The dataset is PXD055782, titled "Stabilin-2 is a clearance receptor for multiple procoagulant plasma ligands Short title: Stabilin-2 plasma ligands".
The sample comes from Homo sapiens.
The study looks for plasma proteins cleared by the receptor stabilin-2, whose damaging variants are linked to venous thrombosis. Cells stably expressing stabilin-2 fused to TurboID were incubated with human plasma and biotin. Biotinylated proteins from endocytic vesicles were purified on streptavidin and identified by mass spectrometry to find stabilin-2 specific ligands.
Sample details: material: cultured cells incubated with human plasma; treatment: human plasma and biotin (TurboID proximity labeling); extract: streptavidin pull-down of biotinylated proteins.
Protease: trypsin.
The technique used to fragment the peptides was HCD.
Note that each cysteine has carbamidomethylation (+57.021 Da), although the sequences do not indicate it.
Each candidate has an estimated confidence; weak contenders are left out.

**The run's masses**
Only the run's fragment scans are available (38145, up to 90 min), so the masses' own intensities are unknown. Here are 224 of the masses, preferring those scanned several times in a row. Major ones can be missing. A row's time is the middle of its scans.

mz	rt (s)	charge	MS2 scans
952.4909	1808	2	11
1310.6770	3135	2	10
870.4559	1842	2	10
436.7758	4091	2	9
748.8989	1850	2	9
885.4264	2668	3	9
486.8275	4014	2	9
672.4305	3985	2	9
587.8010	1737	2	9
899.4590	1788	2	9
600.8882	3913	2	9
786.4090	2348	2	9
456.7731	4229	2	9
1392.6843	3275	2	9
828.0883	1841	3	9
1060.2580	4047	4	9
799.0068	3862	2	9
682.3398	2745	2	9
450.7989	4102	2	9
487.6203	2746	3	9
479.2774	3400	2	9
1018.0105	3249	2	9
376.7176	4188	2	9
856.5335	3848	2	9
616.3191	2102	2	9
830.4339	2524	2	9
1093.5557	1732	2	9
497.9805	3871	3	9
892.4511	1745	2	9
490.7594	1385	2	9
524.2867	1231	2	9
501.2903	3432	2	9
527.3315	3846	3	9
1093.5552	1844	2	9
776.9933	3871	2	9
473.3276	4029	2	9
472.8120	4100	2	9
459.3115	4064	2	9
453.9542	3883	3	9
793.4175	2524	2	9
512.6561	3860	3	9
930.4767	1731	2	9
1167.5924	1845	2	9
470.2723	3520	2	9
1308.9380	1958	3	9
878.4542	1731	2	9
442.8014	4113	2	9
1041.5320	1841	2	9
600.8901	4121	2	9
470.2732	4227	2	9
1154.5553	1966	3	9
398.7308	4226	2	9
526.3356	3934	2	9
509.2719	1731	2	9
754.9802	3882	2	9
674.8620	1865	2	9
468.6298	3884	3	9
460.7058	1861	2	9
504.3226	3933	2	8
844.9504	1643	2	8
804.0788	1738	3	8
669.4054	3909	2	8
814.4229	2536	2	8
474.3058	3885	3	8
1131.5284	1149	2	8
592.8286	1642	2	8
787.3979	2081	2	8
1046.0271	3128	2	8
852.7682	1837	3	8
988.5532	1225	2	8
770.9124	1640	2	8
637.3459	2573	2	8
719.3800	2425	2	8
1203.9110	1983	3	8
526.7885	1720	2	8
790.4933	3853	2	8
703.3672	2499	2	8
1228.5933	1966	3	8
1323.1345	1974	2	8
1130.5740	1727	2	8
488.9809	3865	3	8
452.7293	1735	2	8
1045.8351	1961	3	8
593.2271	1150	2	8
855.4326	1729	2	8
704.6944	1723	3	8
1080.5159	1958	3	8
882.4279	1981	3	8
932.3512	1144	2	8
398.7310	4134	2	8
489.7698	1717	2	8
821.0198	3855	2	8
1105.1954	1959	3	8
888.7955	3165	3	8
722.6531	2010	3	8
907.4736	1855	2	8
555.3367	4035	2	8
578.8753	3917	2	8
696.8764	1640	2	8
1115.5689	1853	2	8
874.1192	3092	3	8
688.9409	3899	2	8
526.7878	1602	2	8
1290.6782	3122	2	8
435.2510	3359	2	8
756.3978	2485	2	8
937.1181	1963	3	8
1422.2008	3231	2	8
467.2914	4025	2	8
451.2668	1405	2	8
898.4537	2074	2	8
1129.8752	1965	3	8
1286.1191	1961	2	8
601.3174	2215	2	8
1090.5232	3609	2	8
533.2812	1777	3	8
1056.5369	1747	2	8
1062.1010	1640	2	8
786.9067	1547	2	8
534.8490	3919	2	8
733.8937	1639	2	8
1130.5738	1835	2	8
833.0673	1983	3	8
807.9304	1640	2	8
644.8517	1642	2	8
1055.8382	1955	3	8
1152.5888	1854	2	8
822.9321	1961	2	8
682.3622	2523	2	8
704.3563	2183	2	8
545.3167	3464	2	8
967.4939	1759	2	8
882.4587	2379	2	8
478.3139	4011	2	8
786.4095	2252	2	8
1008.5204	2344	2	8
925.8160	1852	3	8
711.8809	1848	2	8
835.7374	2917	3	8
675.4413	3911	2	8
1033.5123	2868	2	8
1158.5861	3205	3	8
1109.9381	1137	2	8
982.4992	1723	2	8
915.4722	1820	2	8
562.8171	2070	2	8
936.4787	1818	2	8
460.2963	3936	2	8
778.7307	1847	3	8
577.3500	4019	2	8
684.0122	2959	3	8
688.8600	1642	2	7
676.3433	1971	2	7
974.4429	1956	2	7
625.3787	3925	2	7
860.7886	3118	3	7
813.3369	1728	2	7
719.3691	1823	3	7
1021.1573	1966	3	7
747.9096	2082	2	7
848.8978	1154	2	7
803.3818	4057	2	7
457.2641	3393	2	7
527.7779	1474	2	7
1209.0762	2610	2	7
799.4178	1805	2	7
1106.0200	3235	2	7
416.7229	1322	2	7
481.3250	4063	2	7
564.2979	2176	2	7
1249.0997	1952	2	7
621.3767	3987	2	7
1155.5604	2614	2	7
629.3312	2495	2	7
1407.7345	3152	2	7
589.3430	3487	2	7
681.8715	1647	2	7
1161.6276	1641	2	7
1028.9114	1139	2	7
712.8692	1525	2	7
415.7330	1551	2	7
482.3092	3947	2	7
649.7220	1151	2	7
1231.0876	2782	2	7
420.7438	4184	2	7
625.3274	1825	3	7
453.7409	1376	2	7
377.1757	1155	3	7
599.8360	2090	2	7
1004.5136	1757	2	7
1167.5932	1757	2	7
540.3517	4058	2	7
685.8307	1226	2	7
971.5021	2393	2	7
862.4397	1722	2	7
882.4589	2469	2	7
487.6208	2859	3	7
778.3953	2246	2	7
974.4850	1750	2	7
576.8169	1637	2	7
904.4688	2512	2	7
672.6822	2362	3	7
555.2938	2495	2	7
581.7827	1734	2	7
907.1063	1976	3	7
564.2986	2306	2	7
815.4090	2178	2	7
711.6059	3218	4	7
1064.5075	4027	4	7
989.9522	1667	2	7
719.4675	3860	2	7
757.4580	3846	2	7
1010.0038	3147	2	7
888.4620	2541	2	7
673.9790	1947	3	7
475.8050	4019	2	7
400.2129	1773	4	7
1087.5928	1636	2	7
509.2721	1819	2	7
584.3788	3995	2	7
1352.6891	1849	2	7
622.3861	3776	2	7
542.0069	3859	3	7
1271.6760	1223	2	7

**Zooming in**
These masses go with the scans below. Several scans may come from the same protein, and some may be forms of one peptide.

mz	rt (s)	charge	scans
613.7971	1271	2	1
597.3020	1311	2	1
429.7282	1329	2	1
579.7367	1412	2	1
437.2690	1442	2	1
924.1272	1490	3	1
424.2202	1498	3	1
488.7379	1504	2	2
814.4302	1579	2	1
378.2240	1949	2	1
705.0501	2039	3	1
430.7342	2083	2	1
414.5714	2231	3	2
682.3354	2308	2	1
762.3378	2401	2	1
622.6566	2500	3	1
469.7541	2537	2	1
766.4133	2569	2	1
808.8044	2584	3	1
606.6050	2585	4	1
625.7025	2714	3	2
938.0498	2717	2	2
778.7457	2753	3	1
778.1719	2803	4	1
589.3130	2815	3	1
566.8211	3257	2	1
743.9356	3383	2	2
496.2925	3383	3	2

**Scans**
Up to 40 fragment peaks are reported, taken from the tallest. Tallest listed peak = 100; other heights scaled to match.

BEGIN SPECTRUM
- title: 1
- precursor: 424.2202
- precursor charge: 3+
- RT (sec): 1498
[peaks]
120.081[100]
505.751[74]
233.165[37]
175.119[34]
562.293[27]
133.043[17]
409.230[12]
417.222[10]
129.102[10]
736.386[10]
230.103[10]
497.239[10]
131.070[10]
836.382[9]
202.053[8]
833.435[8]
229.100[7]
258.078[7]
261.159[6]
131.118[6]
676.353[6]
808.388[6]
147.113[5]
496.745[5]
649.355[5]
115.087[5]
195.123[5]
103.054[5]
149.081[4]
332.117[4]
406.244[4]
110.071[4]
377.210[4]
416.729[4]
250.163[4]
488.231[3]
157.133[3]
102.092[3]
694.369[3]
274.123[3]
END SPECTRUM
Assignment: FLCPSTRPHR
Certainty: 99%
Peak annotations: 110.071: immonium H, 120.081: immonium F, 133.043: immonium C(cam), 175.119: y1+, 233.165: a2+, 261.159: b2+, 274.123: LC internal, 377.210: y6++, 409.230: y3+, 416.729: y7-H2O++, 417.222: y7-NH3++, 496.745: y8-H2O++, 497.239: y8-NH3++, 505.751: y8++, 562.293: y9++, 649.355: y5-NH3+, 676.353: PSTRPH internal, 736.386: y6-NH3+, 833.435: y7-NH3+

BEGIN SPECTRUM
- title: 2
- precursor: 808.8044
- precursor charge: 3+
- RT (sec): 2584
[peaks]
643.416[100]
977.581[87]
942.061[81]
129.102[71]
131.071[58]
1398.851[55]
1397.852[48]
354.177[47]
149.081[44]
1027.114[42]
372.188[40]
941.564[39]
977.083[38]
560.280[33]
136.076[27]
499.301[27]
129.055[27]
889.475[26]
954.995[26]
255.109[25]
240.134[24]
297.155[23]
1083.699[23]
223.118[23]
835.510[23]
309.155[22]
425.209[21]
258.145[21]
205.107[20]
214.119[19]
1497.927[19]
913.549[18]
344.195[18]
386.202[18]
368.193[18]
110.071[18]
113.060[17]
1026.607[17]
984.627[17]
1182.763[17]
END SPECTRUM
Assignment: GGVSAVAGGVTAVGSAVVNKVPLTGKK isolated at M+1
Certainty: 90%
Peak annotations: 129.102: y1-H2O+, 214.119: b3+, 240.134: VSA-H2O internal, 258.145: VSA internal, 344.195: a5+, 354.177: b5-H2O+, 372.188: b5+, 643.416: y6+, 941.564: y20++, 942.061: y20++ isotope, 977.083: y21++, 977.581: y21++ isotope, 984.627: y9+, 1026.607: y22++, 1027.114: y22++ isotope, 1083.699: y10+, 1182.763: y11+, 1397.852: y14+, 1398.851: y14+ isotope

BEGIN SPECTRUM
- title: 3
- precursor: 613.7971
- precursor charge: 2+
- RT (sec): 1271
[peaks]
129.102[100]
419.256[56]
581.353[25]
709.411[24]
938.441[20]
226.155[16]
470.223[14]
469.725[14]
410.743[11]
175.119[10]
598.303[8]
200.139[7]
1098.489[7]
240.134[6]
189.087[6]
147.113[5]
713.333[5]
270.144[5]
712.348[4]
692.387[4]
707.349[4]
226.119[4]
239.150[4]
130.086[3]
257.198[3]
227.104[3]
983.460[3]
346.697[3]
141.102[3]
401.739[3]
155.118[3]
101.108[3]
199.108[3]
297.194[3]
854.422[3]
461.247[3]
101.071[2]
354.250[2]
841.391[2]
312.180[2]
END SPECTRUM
Assignment: KDEFACSNKK
Certainty: 90%
Peak annotations: 101.108: a1+, 129.102: y1-H2O+, 130.086: y1-NH3+, 147.113: y1+, 226.119: b2-H2O+, 227.104: b2-NH3+, 257.198: y2-H2O+, 707.349: y6+, 854.422: y7+, 983.460: y8+, 1098.489: y9+
Further peaks fit a co-eluting peptide: TSVPENHAQSR, 2+, precursor 613.30. Ions: 175.119: y1+, 189.087: b2+, 461.247: y4+, 598.303: y5+, 712.348: y6+, 841.391: y7+, 938.441: y8+

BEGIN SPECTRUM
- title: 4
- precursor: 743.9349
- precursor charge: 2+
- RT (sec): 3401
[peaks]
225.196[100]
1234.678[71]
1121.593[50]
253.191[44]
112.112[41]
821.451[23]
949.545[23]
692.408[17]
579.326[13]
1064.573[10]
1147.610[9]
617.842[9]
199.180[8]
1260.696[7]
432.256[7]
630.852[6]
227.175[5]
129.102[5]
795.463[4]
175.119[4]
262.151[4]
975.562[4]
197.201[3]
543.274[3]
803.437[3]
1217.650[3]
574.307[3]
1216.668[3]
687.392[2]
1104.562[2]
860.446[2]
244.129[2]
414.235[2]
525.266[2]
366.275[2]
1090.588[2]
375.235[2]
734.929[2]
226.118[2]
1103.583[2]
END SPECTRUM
Assignment: (+26)-LIIGDKEIFGISR
Certainty: 45%
Peak annotations: 112.112: a1+, 175.119: y1+, 199.180: II-CO internal, 225.196: a2+, 227.175: II internal, 244.129: DK internal, 253.191: b2+, 262.151: y2+, 366.275: b3+, 375.235: y3+, 414.235: IGDK internal, 432.256: y4+, 579.326: y5+, 617.842: y11++, 692.408: y6+, 734.929: prec-H2O++, 795.463: b7+, 803.437: y7-H2O+, 821.451: y7+, 949.545: y8+, 1064.573: y9+, 1103.583: y10-H2O+, 1104.562: y10-NH3+, 1121.593: y10+, 1216.668: y11-H2O+, 1217.650: y11-NH3+, 1234.678: y11+

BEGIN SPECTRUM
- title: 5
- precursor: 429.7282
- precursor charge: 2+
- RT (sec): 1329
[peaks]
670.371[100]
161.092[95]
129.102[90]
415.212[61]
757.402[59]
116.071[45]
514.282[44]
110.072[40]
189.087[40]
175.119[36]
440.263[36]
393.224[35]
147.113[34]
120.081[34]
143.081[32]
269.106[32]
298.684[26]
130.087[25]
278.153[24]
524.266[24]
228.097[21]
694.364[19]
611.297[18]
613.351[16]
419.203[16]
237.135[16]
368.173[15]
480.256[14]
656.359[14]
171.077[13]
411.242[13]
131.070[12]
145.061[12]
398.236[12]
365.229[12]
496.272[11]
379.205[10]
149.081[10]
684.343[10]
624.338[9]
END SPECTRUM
Assignment: TSGVVHMK
Certainty: 99%
Peak annotations: 110.072: immonium H, 129.102: y1-H2O+, 130.087: y1-NH3+, 145.061: SG internal, 147.113: y1+, 161.092: a2+, 171.077: b2-H2O+, 189.087: b2+, 228.097: b3-H2O+, 237.135: VH internal, 269.106: HM internal, 278.153: y2+, 368.173: VHM internal, 379.205: y7++, 393.224: GVVH internal, 415.212: y3+, 496.272: y4-H2O+, 514.282: y4+, 613.351: y5+, 670.371: y6+, 757.402: y7+

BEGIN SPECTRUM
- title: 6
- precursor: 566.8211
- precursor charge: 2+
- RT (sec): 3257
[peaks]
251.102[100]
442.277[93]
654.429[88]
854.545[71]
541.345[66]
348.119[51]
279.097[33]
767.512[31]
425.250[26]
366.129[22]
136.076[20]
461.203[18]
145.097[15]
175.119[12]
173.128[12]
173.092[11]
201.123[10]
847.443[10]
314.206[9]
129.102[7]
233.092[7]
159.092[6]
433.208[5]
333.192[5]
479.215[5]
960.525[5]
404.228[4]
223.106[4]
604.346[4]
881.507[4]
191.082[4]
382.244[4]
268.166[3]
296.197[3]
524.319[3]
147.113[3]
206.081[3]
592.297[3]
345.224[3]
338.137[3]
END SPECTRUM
Assignment: DYSLLVPGLR
Certainty: 99%
Peak annotations: 136.076: immonium Y, 173.128: SL-CO internal, 175.119: y1+, 201.123: SL internal, 251.102: a2+, 268.166: PGL internal, 279.097: b2+, 296.197: SLL-H2O internal, 314.206: SLL internal, 338.137: a3+, 345.224: y3+, 348.119: b3-H2O+, 366.129: b3+, 425.250: y4-NH3+, 442.277: y4+, 461.203: b4-H2O+, 479.215: b4+, 524.319: y5-NH3+, 541.345: y5+, 592.297: b5+, 654.429: y6+, 767.512: y7+, 854.545: y8+

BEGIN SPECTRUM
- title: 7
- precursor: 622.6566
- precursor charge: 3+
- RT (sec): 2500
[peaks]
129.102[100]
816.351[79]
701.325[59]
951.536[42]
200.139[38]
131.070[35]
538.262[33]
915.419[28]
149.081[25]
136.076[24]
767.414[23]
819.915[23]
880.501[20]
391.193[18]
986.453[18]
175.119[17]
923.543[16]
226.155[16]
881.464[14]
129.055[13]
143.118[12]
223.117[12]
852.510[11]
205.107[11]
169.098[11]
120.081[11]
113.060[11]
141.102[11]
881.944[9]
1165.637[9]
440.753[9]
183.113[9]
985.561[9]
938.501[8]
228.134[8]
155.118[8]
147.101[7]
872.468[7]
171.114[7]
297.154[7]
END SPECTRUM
Assignment: NLQRPTGLAVDYFSER
Certainty: 99%
Peak annotations: 120.081: immonium F, 136.076: immonium Y, 143.118: GL-CO internal, 171.114: GL internal, 175.119: y1+, 200.139: a2+, 228.134: b2+, 391.193: y3+, 440.753: b8++, 538.262: y4+, 701.325: y5+, 767.414: b7+, 816.351: y6+, 819.915: y14++, 880.501: b8+, 915.419: y7+, 923.543: a9+, 951.536: b9+, 986.453: y8+, 1165.637: b11+

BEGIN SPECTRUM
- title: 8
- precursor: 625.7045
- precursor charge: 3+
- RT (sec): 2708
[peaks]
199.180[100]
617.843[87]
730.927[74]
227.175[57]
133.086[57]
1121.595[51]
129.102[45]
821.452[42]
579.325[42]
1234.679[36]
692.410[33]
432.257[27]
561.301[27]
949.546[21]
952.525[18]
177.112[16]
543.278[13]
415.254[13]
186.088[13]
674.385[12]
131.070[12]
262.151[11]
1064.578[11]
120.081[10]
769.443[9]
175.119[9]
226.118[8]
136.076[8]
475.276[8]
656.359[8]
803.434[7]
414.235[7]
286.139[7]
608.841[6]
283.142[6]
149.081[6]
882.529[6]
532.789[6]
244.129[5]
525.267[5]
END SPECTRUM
Assignment: LIIGDKEIFGISRGIDK isolated at M+1
Certainty: 35%
Peak annotations: 120.081: immonium F, 129.102: y1-H2O+, 199.180: a2+, 227.175: b2+, 244.129: y2-H2O+, 286.139: IGD internal, 414.235: y4-H2O+, 608.841: y11-H2O++, 617.843: y11++, 769.443: b7+, 882.529: b8+, 1234.679: y11+

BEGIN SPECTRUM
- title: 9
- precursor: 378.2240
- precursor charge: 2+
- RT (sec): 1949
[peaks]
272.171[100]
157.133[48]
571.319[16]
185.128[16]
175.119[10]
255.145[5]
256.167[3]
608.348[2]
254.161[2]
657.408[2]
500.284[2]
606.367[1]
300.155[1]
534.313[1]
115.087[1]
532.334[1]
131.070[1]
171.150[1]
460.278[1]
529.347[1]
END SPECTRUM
Assignment: AIALDPR
Certainty: 95%
Peak annotations: 157.133: a2+, 175.119: y1+, 185.128: b2+, 254.161: y2-H2O+, 255.145: y2-NH3+, 256.167: b3+, 272.171: y2+, 300.155: ALD internal, 500.284: y4+, 571.319: y5+

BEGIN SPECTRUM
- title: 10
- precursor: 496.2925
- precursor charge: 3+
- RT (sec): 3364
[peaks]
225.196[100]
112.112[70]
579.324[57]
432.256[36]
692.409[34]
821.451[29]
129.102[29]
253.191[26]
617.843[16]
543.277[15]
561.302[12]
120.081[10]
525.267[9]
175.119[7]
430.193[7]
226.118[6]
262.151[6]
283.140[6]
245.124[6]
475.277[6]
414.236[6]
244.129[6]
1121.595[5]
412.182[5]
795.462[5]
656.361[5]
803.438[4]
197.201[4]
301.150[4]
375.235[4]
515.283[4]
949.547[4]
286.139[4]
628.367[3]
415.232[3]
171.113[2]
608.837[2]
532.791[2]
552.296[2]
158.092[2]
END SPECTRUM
Assignment: (+26)-LIIGDKEIFGISR
Certainty: 85%
Peak annotations: 112.112: a1+, 120.081: immonium F, 158.092: y1-NH3+, 171.113: IG internal, 175.119: y1+, 225.196: a2+, 244.129: DK internal, 245.124: y2-NH3+, 253.191: b2+, 262.151: y2+, 286.139: IGD internal, 301.150: GDK internal, 375.235: y3+, 414.236: IGDK internal, 415.232: y4-NH3+, 430.193: GDKE internal, 432.256: y4+, 475.277: y8++, 532.791: y9++, 552.296: y10-H2O++, 561.302: y10++, 579.324: y5+, 608.837: y11-H2O++, 617.843: y11++, 692.409: y6+, 795.462: b7+, 803.438: y7-H2O+, 821.451: y7+, 949.547: y8+, 1121.595: y10+

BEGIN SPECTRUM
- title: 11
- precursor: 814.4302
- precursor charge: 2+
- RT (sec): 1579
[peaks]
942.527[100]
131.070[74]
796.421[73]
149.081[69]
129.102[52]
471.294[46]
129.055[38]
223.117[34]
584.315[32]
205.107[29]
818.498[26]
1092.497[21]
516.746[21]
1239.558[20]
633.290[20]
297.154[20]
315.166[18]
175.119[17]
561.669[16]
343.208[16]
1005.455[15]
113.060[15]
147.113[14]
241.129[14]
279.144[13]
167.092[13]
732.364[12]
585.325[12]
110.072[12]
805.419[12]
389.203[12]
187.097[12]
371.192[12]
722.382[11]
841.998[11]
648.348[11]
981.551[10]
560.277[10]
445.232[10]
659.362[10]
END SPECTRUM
Assignment: VTSTEEYPHLKPAR
Certainty: 90%
Peak annotations: 110.072: immonium H, 175.119: y1+, 343.208: y3+, 371.192: b4-H2O+, 389.203: b4+, 471.294: y4+, 805.419: prec-H2O++, 818.498: y7+, 981.551: y8+

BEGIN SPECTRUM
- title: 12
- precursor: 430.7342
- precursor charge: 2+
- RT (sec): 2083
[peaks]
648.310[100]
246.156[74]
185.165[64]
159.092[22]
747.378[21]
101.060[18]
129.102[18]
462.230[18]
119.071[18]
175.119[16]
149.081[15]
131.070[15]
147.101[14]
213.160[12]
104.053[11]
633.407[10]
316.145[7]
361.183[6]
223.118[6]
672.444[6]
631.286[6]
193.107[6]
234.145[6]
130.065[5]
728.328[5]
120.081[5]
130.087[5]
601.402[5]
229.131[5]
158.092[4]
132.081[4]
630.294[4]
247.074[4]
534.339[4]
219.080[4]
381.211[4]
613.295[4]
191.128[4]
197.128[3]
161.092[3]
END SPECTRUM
Assignment: IVWTDAR
Certainty: 99%
Peak annotations: 158.092: y1-NH3+, 159.092: immonium W, 175.119: y1+, 185.165: a2+, 213.160: b2+, 229.131: y2-NH3+, 246.156: y2+, 316.145: y5-NH3++, 361.183: y3+, 462.230: y4+, 630.294: y5-H2O+, 631.286: y5-NH3+, 648.310: y5+, 747.378: y6+

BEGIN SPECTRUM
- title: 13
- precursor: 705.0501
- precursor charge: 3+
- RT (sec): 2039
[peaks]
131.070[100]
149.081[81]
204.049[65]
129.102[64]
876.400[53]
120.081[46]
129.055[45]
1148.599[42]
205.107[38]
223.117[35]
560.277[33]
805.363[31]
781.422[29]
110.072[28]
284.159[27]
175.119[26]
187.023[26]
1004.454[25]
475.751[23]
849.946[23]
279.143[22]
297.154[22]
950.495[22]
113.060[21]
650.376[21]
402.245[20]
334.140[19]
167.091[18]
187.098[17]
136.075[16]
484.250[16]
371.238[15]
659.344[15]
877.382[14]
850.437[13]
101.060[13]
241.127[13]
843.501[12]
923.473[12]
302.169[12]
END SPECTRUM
Assignment: TSIIHGIDKPQCLAAHPVR
Certainty: 90%
Peak annotations: 110.072: immonium H, 175.119: y1+, 284.159: b3-H2O+, 302.169: b3+, 371.238: y3+, 650.376: y6+, 781.422: y14++, 849.946: y15++, 923.473: y8+, 1148.599: y10+

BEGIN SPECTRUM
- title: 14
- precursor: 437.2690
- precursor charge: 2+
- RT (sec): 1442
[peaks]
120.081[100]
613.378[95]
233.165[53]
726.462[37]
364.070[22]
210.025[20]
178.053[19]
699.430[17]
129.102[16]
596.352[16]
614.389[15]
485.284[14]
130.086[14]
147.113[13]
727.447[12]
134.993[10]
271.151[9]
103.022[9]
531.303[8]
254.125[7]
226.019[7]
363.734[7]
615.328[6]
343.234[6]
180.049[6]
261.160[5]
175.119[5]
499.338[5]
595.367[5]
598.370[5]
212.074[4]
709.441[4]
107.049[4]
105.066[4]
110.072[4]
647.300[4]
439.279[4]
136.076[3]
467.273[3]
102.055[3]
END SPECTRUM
Assignment: FINRPVK
Certainty: 99%
Peak annotations: 120.081: immonium F, 129.102: y1-H2O+, 130.086: y1-NH3+, 147.113: y1+, 233.165: a2+, 261.160: b2+, 271.151: NR internal, 343.234: y3+, 363.734: y6++, 467.273: NRPV internal, 499.338: y4+, 531.303: b4+, 596.352: y5-NH3+, 613.378: y5+, 709.441: y6-NH3+, 726.462: y6+

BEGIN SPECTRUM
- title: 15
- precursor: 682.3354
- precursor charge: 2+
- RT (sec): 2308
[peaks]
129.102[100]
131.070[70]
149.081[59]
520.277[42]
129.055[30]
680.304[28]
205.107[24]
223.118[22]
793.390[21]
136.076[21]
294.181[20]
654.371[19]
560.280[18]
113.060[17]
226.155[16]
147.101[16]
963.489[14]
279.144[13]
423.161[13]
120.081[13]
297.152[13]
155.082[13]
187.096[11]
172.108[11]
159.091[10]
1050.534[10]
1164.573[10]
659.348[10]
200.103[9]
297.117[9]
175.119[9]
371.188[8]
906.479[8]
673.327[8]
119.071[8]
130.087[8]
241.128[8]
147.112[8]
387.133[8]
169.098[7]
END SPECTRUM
Assignment: QANSGLICPEFK
Certainty: 99%
Peak annotations: 120.081: immonium F, 129.102: y1-H2O+, 130.087: y1-NH3+, 147.112: y1+, 172.108: a2+, 200.103: b2+, 294.181: y2+, 297.117: b3-NH3+, 387.133: CPE internal, 520.277: y4+, 673.327: prec-H2O++, 680.304: y5+, 793.390: y6+, 906.479: y7+, 963.489: y8+, 1050.534: y9+, 1164.573: y10+

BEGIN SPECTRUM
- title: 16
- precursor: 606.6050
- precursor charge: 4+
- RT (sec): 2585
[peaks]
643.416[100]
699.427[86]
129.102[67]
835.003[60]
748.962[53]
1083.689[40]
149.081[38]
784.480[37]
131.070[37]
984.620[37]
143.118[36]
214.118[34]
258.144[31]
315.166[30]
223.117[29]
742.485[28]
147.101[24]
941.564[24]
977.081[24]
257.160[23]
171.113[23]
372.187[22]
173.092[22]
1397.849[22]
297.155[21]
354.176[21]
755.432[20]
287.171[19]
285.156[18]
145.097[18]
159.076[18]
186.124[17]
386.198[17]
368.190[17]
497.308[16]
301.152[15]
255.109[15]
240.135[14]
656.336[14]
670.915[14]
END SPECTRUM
Assignment: GGVSAVAGGVTAVGSAVVNKVPLTGKK
Certainty: 99%
Peak annotations: 129.102: y1-H2O+, 143.118: AV-CO internal, 145.097: y4+++, 159.076: SA internal, 171.113: AV internal, 173.092: TA internal, 186.124: a3+, 214.118: b3+, 240.135: VSA-H2O internal, 258.144: VSA internal, 285.156: VAGG internal, 287.171: TGK internal, 301.152: b4+, 315.166: GVSA internal, 354.176: b5-H2O+, 372.187: b5+, 497.308: PLTGK internal, 643.416: y6+, 656.336: b9+, 670.915: y13++, 699.427: y14++, 742.485: y7+, 748.962: y15++, 784.480: y16++, 835.003: y17++, 941.564: y20++, 977.081: y21++, 984.620: y9+, 1083.689: y10+, 1397.849: y14+

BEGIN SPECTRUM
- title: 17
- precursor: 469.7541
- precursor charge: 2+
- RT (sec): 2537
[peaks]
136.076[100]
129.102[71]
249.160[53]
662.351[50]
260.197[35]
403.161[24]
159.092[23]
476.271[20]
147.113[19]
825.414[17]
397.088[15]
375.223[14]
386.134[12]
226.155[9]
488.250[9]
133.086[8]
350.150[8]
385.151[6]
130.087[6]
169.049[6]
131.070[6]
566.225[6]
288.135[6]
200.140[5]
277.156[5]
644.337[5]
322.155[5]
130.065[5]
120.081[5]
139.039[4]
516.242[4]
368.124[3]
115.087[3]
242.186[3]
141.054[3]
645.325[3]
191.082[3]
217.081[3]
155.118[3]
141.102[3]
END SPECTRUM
Assignment: LYWTDIK
Certainty: 99%
Peak annotations: 129.102: y1-H2O+, 130.087: y1-NH3+, 136.076: immonium Y, 147.113: y1+, 159.092: immonium W, 217.081: TD internal, 242.186: y2-H2O+, 249.160: a2+, 260.197: y2+, 277.156: b2+, 288.135: WT internal, 322.155: YW-CO internal, 350.150: YW internal, 375.223: y3+, 385.151: WTD-H2O internal, 403.161: WTD internal, 476.271: y4+, 516.242: WTDI internal, 566.225: YWTD internal, 644.337: y5-H2O+, 645.325: y5-NH3+, 662.351: y5+, 825.414: y6+

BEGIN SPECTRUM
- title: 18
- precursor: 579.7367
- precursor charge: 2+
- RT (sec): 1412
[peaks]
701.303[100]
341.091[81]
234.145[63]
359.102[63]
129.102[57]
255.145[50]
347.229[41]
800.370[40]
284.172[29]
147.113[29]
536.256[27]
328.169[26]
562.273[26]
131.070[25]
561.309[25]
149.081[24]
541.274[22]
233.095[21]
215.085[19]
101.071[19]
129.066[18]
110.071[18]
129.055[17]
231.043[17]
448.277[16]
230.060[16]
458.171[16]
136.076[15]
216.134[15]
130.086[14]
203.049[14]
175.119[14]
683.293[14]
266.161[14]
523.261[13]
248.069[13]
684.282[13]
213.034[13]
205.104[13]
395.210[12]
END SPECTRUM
Assignment: CSQ(-nh3)VCEQHK
Certainty: 75%
Peak annotations: 101.071: immonium Q, 110.071: immonium H, 129.102: y1-H2O+, 130.086: y1-NH3+, 147.113: y1+, 230.060: b2-H2O+, 248.069: b2+, 266.161: y2-H2O+, 284.172: y2+, 341.091: b3-H2O+, 359.102: b3+, 458.171: b4+, 523.261: y4-H2O+, 541.274: y4+, 683.293: y5-H2O+, 684.282: y5-NH3+, 701.303: y5+, 800.370: y6+

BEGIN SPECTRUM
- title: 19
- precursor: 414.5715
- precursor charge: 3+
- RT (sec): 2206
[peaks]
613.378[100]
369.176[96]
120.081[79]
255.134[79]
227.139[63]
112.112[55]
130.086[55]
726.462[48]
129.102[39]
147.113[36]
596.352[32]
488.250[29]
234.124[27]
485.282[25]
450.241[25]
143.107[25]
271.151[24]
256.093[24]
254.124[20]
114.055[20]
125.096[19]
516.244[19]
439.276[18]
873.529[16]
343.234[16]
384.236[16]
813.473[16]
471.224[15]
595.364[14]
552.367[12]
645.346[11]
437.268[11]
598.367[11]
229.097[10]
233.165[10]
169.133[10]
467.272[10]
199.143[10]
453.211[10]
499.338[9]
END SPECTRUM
Against scan 14, the neutral mass is about 368.17 Da heavier. Shared peaks include that scan's y1+, y3+, y4+, y5+ and y6+.
Assignment: (+26)-LDNFINRPVK
Certainty: 90%
Peak annotations: 112.112: a1+, 120.081: immonium F, 129.102: y1-H2O+, 130.086: y1-NH3+, 147.113: y1+, 227.139: a2+, 255.134: b2+, 271.151: NR internal, 343.234: y3+, 369.176: b3+, 384.236: INR internal, 437.268: y7++, 450.241: b7++, 467.272: NRPV internal, 488.250: a4+, 499.338: y4+, 516.244: b4+, 596.352: y5-NH3+, 613.378: y5+, 726.462: y6+, 873.529: y7+

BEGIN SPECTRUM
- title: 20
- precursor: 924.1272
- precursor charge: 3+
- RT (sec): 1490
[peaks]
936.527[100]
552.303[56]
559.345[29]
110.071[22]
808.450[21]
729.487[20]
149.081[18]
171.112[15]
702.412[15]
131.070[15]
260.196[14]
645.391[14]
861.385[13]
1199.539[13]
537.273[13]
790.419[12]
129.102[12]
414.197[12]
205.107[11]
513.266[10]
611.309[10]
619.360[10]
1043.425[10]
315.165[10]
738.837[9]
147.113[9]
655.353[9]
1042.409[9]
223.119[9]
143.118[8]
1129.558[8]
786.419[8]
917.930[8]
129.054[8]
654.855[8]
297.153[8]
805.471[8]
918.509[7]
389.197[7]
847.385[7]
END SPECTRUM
Assignment: VAENVADKNEEPSSNHIPHGKEQIK
Certainty: 90%
Peak annotations: 110.071: immonium H, 129.102: y1-H2O+, 143.118: a2+, 147.113: y1+, 171.112: b2+, 260.196: y2+, 315.165: ADK internal, 414.197: b4+, 513.266: b5+, 645.391: y5+, 702.412: y6+, 786.419: y14++, 861.385: b16++, 917.930: b17++, 918.509: y8-H2O+, 936.527: y8+, 1129.558: y20++

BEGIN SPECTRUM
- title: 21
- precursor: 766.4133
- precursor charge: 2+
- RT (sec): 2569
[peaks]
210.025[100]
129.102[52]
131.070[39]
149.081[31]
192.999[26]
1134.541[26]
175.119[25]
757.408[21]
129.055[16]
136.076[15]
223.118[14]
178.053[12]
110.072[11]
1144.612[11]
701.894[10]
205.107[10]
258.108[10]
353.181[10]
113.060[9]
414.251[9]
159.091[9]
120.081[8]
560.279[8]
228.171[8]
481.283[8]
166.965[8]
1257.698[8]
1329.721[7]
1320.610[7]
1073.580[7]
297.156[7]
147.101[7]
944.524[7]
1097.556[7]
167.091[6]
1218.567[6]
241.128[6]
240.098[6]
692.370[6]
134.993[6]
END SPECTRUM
Assignment: EQLAELRQEFLR
Certainty: 99%
Peak annotations: 120.081: immonium F, 175.119: y1+, 240.098: b2-H2O+, 258.108: b2+, 353.181: b3-H2O+, 481.283: y7++, 692.370: y5+, 701.894: y11++, 757.408: prec-H2O++, 944.524: y7-NH3+, 1073.580: y8-NH3+, 1097.556: b9+, 1144.612: y9-NH3+, 1257.698: y10-NH3+

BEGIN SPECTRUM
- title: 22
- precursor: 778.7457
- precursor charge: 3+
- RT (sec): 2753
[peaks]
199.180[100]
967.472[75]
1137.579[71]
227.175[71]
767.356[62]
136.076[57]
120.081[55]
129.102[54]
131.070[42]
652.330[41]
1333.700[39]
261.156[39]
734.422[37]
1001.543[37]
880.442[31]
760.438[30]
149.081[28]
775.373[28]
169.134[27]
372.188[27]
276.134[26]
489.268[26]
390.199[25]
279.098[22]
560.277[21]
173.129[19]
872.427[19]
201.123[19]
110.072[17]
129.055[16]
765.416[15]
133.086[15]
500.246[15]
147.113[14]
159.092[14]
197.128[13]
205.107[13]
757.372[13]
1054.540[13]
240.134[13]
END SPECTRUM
Assignment: ILFQNQKEPVGLSIDYVENK
Certainty: 99%
Peak annotations: 120.081: immonium F, 129.102: y1-H2O+, 136.076: immonium Y, 147.113: y1+, 169.134: PV-CO internal, 173.129: LS-CO internal, 197.128: PV internal, 199.180: a2+, 201.123: LS internal, 227.175: b2+, 261.156: y2+, 276.134: FQ internal, 279.098: DY internal, 372.188: y3-H2O+, 390.199: y3+, 489.268: y4+, 500.246: NQKE internal, 652.330: y5+, 767.356: y6+, 880.442: y7+, 967.472: y8+, 1001.543: b8+, 1054.540: y18++, 1137.579: y10+, 1333.700: y12+

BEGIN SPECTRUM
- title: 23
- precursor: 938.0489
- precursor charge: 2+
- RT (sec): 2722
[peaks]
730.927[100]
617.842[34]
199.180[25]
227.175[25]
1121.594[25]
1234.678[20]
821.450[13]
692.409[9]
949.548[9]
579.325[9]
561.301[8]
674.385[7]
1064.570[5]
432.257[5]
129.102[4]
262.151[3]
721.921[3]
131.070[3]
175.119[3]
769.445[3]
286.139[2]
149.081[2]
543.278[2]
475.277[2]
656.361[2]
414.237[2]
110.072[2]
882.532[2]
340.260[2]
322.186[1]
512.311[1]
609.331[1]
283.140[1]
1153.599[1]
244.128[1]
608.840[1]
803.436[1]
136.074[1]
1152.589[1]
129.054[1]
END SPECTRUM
Assignment: LIIGDKEIFGISRGIDK isolated at M+1
Certainty: 75%
Peak annotations: 129.102: y1-H2O+, 199.180: a2+, 227.175: b2+, 244.128: y2-H2O+, 286.139: IGD internal, 340.260: b3+, 414.237: y4-H2O+, 512.311: b5+, 608.840: y11-H2O++, 609.331: y11-NH3++, 617.842: y11++, 721.921: b13++, 769.445: b7+, 882.532: b8+, 1234.678: y11+

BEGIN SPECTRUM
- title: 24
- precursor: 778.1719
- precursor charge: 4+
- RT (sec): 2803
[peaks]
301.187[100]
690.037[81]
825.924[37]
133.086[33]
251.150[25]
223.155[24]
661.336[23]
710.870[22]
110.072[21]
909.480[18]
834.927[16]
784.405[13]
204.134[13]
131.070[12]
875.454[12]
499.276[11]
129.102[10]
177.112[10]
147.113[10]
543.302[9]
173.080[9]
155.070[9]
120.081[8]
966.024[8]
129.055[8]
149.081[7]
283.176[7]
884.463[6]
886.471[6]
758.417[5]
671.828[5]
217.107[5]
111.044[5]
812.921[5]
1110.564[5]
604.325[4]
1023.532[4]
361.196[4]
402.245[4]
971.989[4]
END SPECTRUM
Assignment: KGFIHNSIMVLPRQTCGLFTHTIFYK isolated at M+1
Certainty: 55%
Peak annotations: 110.072: immonium H, 120.081: immonium F, 129.102: y1-H2O+, 147.113: y1+, 784.405: b7+, 909.480: y7+, 1110.564: b10-NH3+

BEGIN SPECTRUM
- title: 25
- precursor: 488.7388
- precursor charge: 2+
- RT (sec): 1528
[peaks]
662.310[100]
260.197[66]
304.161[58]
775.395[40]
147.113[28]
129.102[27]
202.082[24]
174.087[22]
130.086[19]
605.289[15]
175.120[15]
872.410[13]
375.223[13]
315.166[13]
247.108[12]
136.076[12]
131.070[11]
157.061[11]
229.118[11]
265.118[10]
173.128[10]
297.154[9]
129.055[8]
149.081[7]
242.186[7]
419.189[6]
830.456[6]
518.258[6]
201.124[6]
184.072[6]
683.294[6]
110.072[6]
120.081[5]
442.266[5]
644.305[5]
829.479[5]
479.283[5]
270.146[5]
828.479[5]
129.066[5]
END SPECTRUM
Assignment: NSLGSVDER
Certainty: 99%
Peak annotations: 173.128: SL-CO internal, 174.087: a2+, 175.120: y1+, 184.072: b2-H2O+, 201.124: SL internal, 202.082: b2+, 297.154: b3-H2O+, 304.161: y2+, 315.166: b3+, 419.189: y3+, 518.258: y4+, 605.289: y5+, 644.305: y6-H2O+, 662.310: y6+, 775.395: y7+

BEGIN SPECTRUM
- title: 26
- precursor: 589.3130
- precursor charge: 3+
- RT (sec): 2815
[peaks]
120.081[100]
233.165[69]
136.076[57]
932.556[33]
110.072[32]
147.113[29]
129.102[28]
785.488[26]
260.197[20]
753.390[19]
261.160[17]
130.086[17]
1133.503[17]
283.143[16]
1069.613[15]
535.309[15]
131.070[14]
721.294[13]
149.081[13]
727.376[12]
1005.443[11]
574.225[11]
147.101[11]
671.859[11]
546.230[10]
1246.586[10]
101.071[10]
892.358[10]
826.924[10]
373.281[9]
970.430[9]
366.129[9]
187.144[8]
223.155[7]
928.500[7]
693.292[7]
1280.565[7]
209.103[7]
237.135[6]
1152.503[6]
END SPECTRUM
Assignment: IFYSDAHFGNIQLIK
Certainty: 99%
Peak annotations: 101.071: immonium Q, 110.072: immonium H, 120.081: immonium F, 129.102: y1-H2O+, 130.086: y1-NH3+, 136.076: immonium Y, 147.113: y1+, 187.144: y3++, 209.103: AH internal, 233.165: a2+, 260.197: y2+, 261.160: b2+, 366.129: YSD internal, 373.281: y3+, 535.309: y9++, 671.859: y12++, 753.390: y13++, 785.488: y7+, 826.924: y14++, 932.556: y8+, 1069.613: y9+, 1152.503: b10+

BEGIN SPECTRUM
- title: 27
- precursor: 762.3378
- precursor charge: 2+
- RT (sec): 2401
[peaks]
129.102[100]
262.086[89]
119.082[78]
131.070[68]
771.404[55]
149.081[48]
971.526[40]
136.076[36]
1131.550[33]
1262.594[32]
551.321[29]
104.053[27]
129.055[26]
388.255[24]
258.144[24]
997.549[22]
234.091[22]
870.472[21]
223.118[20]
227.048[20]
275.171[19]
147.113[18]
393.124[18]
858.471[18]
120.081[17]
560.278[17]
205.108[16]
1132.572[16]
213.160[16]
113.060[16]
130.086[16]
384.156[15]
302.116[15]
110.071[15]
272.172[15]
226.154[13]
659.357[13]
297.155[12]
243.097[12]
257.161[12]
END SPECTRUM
Assignment: TCMCTVGYYLQK
Certainty: 99%
Peak annotations: 104.053: immonium M, 129.102: y1-H2O+, 130.086: y1-NH3+, 136.076: immonium Y, 147.113: y1+, 234.091: a2+, 257.161: y2-H2O+, 258.144: y2-NH3+, 262.086: b2+, 275.171: y2+, 384.156: GYY internal, 388.255: y3+, 393.124: b3+, 551.321: y4+, 771.404: y6+, 870.472: y7+, 971.526: y8+, 1131.550: y9+, 1262.594: y10+

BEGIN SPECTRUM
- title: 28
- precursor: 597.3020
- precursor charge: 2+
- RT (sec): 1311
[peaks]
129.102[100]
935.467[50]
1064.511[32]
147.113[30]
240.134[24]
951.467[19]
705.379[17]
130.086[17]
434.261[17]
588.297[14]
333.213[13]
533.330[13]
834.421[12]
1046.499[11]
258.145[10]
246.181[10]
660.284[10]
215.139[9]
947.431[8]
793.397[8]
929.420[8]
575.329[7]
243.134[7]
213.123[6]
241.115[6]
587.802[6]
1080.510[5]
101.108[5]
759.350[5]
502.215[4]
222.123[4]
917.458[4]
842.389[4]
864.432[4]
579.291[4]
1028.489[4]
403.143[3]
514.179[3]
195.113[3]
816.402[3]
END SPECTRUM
Assignment: IESASMSGAGRK
Certainty: 95%
Peak annotations: 101.108: immonium K, 129.102: y1-H2O+, 130.086: y1-NH3+, 147.113: y1+, 215.139: a2+, 243.134: b2+, 575.329: y6+, 588.297: prec-H2O++, 793.397: y8+, 864.432: y9+, 951.467: y10+, 1080.510: y11+

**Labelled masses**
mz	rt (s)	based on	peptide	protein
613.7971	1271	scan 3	KDEFACSNKK	LRP1B
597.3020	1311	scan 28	IESASMSGAGRK	LRP1B
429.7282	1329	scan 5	TSGVVHMK	LRP1B
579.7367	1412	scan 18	CSQ(-nh3)VCEQHK (uncertain)	LRP1B, if the peptide is right
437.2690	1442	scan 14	FINRPVK	birA of Escherichia coli, a contaminant
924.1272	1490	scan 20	VAENVADKNEEPSSNHIPHGKEQIK	GOLM2
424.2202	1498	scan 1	FLCPSTRPHR	LRP1B
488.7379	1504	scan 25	NSLGSVDER	LRP1B
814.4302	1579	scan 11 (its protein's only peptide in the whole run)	VTSTEEYPHLKPAR	NDST4 (or a close relative) (rests on one peptide)
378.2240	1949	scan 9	AIALDPR	LRP1B (or a close relative)
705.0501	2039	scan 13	TSIIHGIDKPQCLAAHPVR	LRP1B
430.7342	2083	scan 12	IVWTDAR	LRP1B
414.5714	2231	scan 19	(+26)-LDNFINRPVK	birA of Escherichia coli, a contaminant
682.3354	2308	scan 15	QANSGLICPEFK	LRP1B
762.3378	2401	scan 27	TCMCTVGYYLQK	LRP1B
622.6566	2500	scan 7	NLQRPTGLAVDYFSER	LRP1B
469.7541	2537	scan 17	LYWTDIK	LRP1B
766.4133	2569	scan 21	EQLAELRQEFLR	GOLM2
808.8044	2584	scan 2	GGVSAVAGGVTAVGSAVVNKVPLTGKK isolated at M+1	TMEM263
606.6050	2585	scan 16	GGVSAVAGGVTAVGSAVVNKVPLTGKK	TMEM263
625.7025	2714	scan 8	LIIGDKEIFGISRGIDK isolated at M+1 (only a guess)	birA of Escherichia coli, a contaminant, if the peptide is right
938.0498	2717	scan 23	LIIGDKEIFGISRGIDK isolated at M+1 (uncertain)	birA of Escherichia coli, a contaminant, if the peptide is right
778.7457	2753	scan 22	ILFQNQKEPVGLSIDYVENK	LRP1B
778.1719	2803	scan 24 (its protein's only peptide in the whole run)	KGFIHNSIMVLPRQTCGLFTHTIFYK isolated at M+1 (uncertain)	NDST4, if the peptide is right (rests on one peptide)
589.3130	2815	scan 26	IFYSDAHFGNIQLIK	LRP1B
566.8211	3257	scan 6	DYSLLVPGLR	LRP1B
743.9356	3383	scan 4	(+26)-LIIGDKEIFGISR (only a guess)	birA of Escherichia coli, a contaminant, if the peptide is right
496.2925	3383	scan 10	(+26)-LIIGDKEIFGISR	birA of Escherichia coli, a contaminant

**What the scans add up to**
- Scans 1, 3, 5, 6, 7, 9, 12, 13, 15, 17, 22, 25, 26, 27 and 28: 15 peptides of Low-density lipoprotein receptor-related protein 1B (LRP1B, Q9NZR2). These scans cover residues 1279-1288, 1382-1388, 1404-1415, 1439-1445, 1620-1626, 1686-1704, 1727-1746, 1818-1825, 1858-1869, 2241-2255, 3713-3722, 3764-3773, 3958-3969, 4069-4084 and 4574-4582 of its 4599 residues. 1 of the peptides could also come from a close relative. Scan 18 may belong here too.
- Scans 10, 14 and 19: 3 peptides of Bifunctional ligase/repressor BirA (birA, P06709, Escherichia coli), a common contaminant. These scans cover residues 268-290 of its 321 residues. Scans 4, 8 and 23 may belong here too.
- Scans 20 and 21: 2 peptides of Protein GOLM2 (GOLM2, Q6P4E1). These scans cover residues 128-139 and 220-244 of its 436 residues.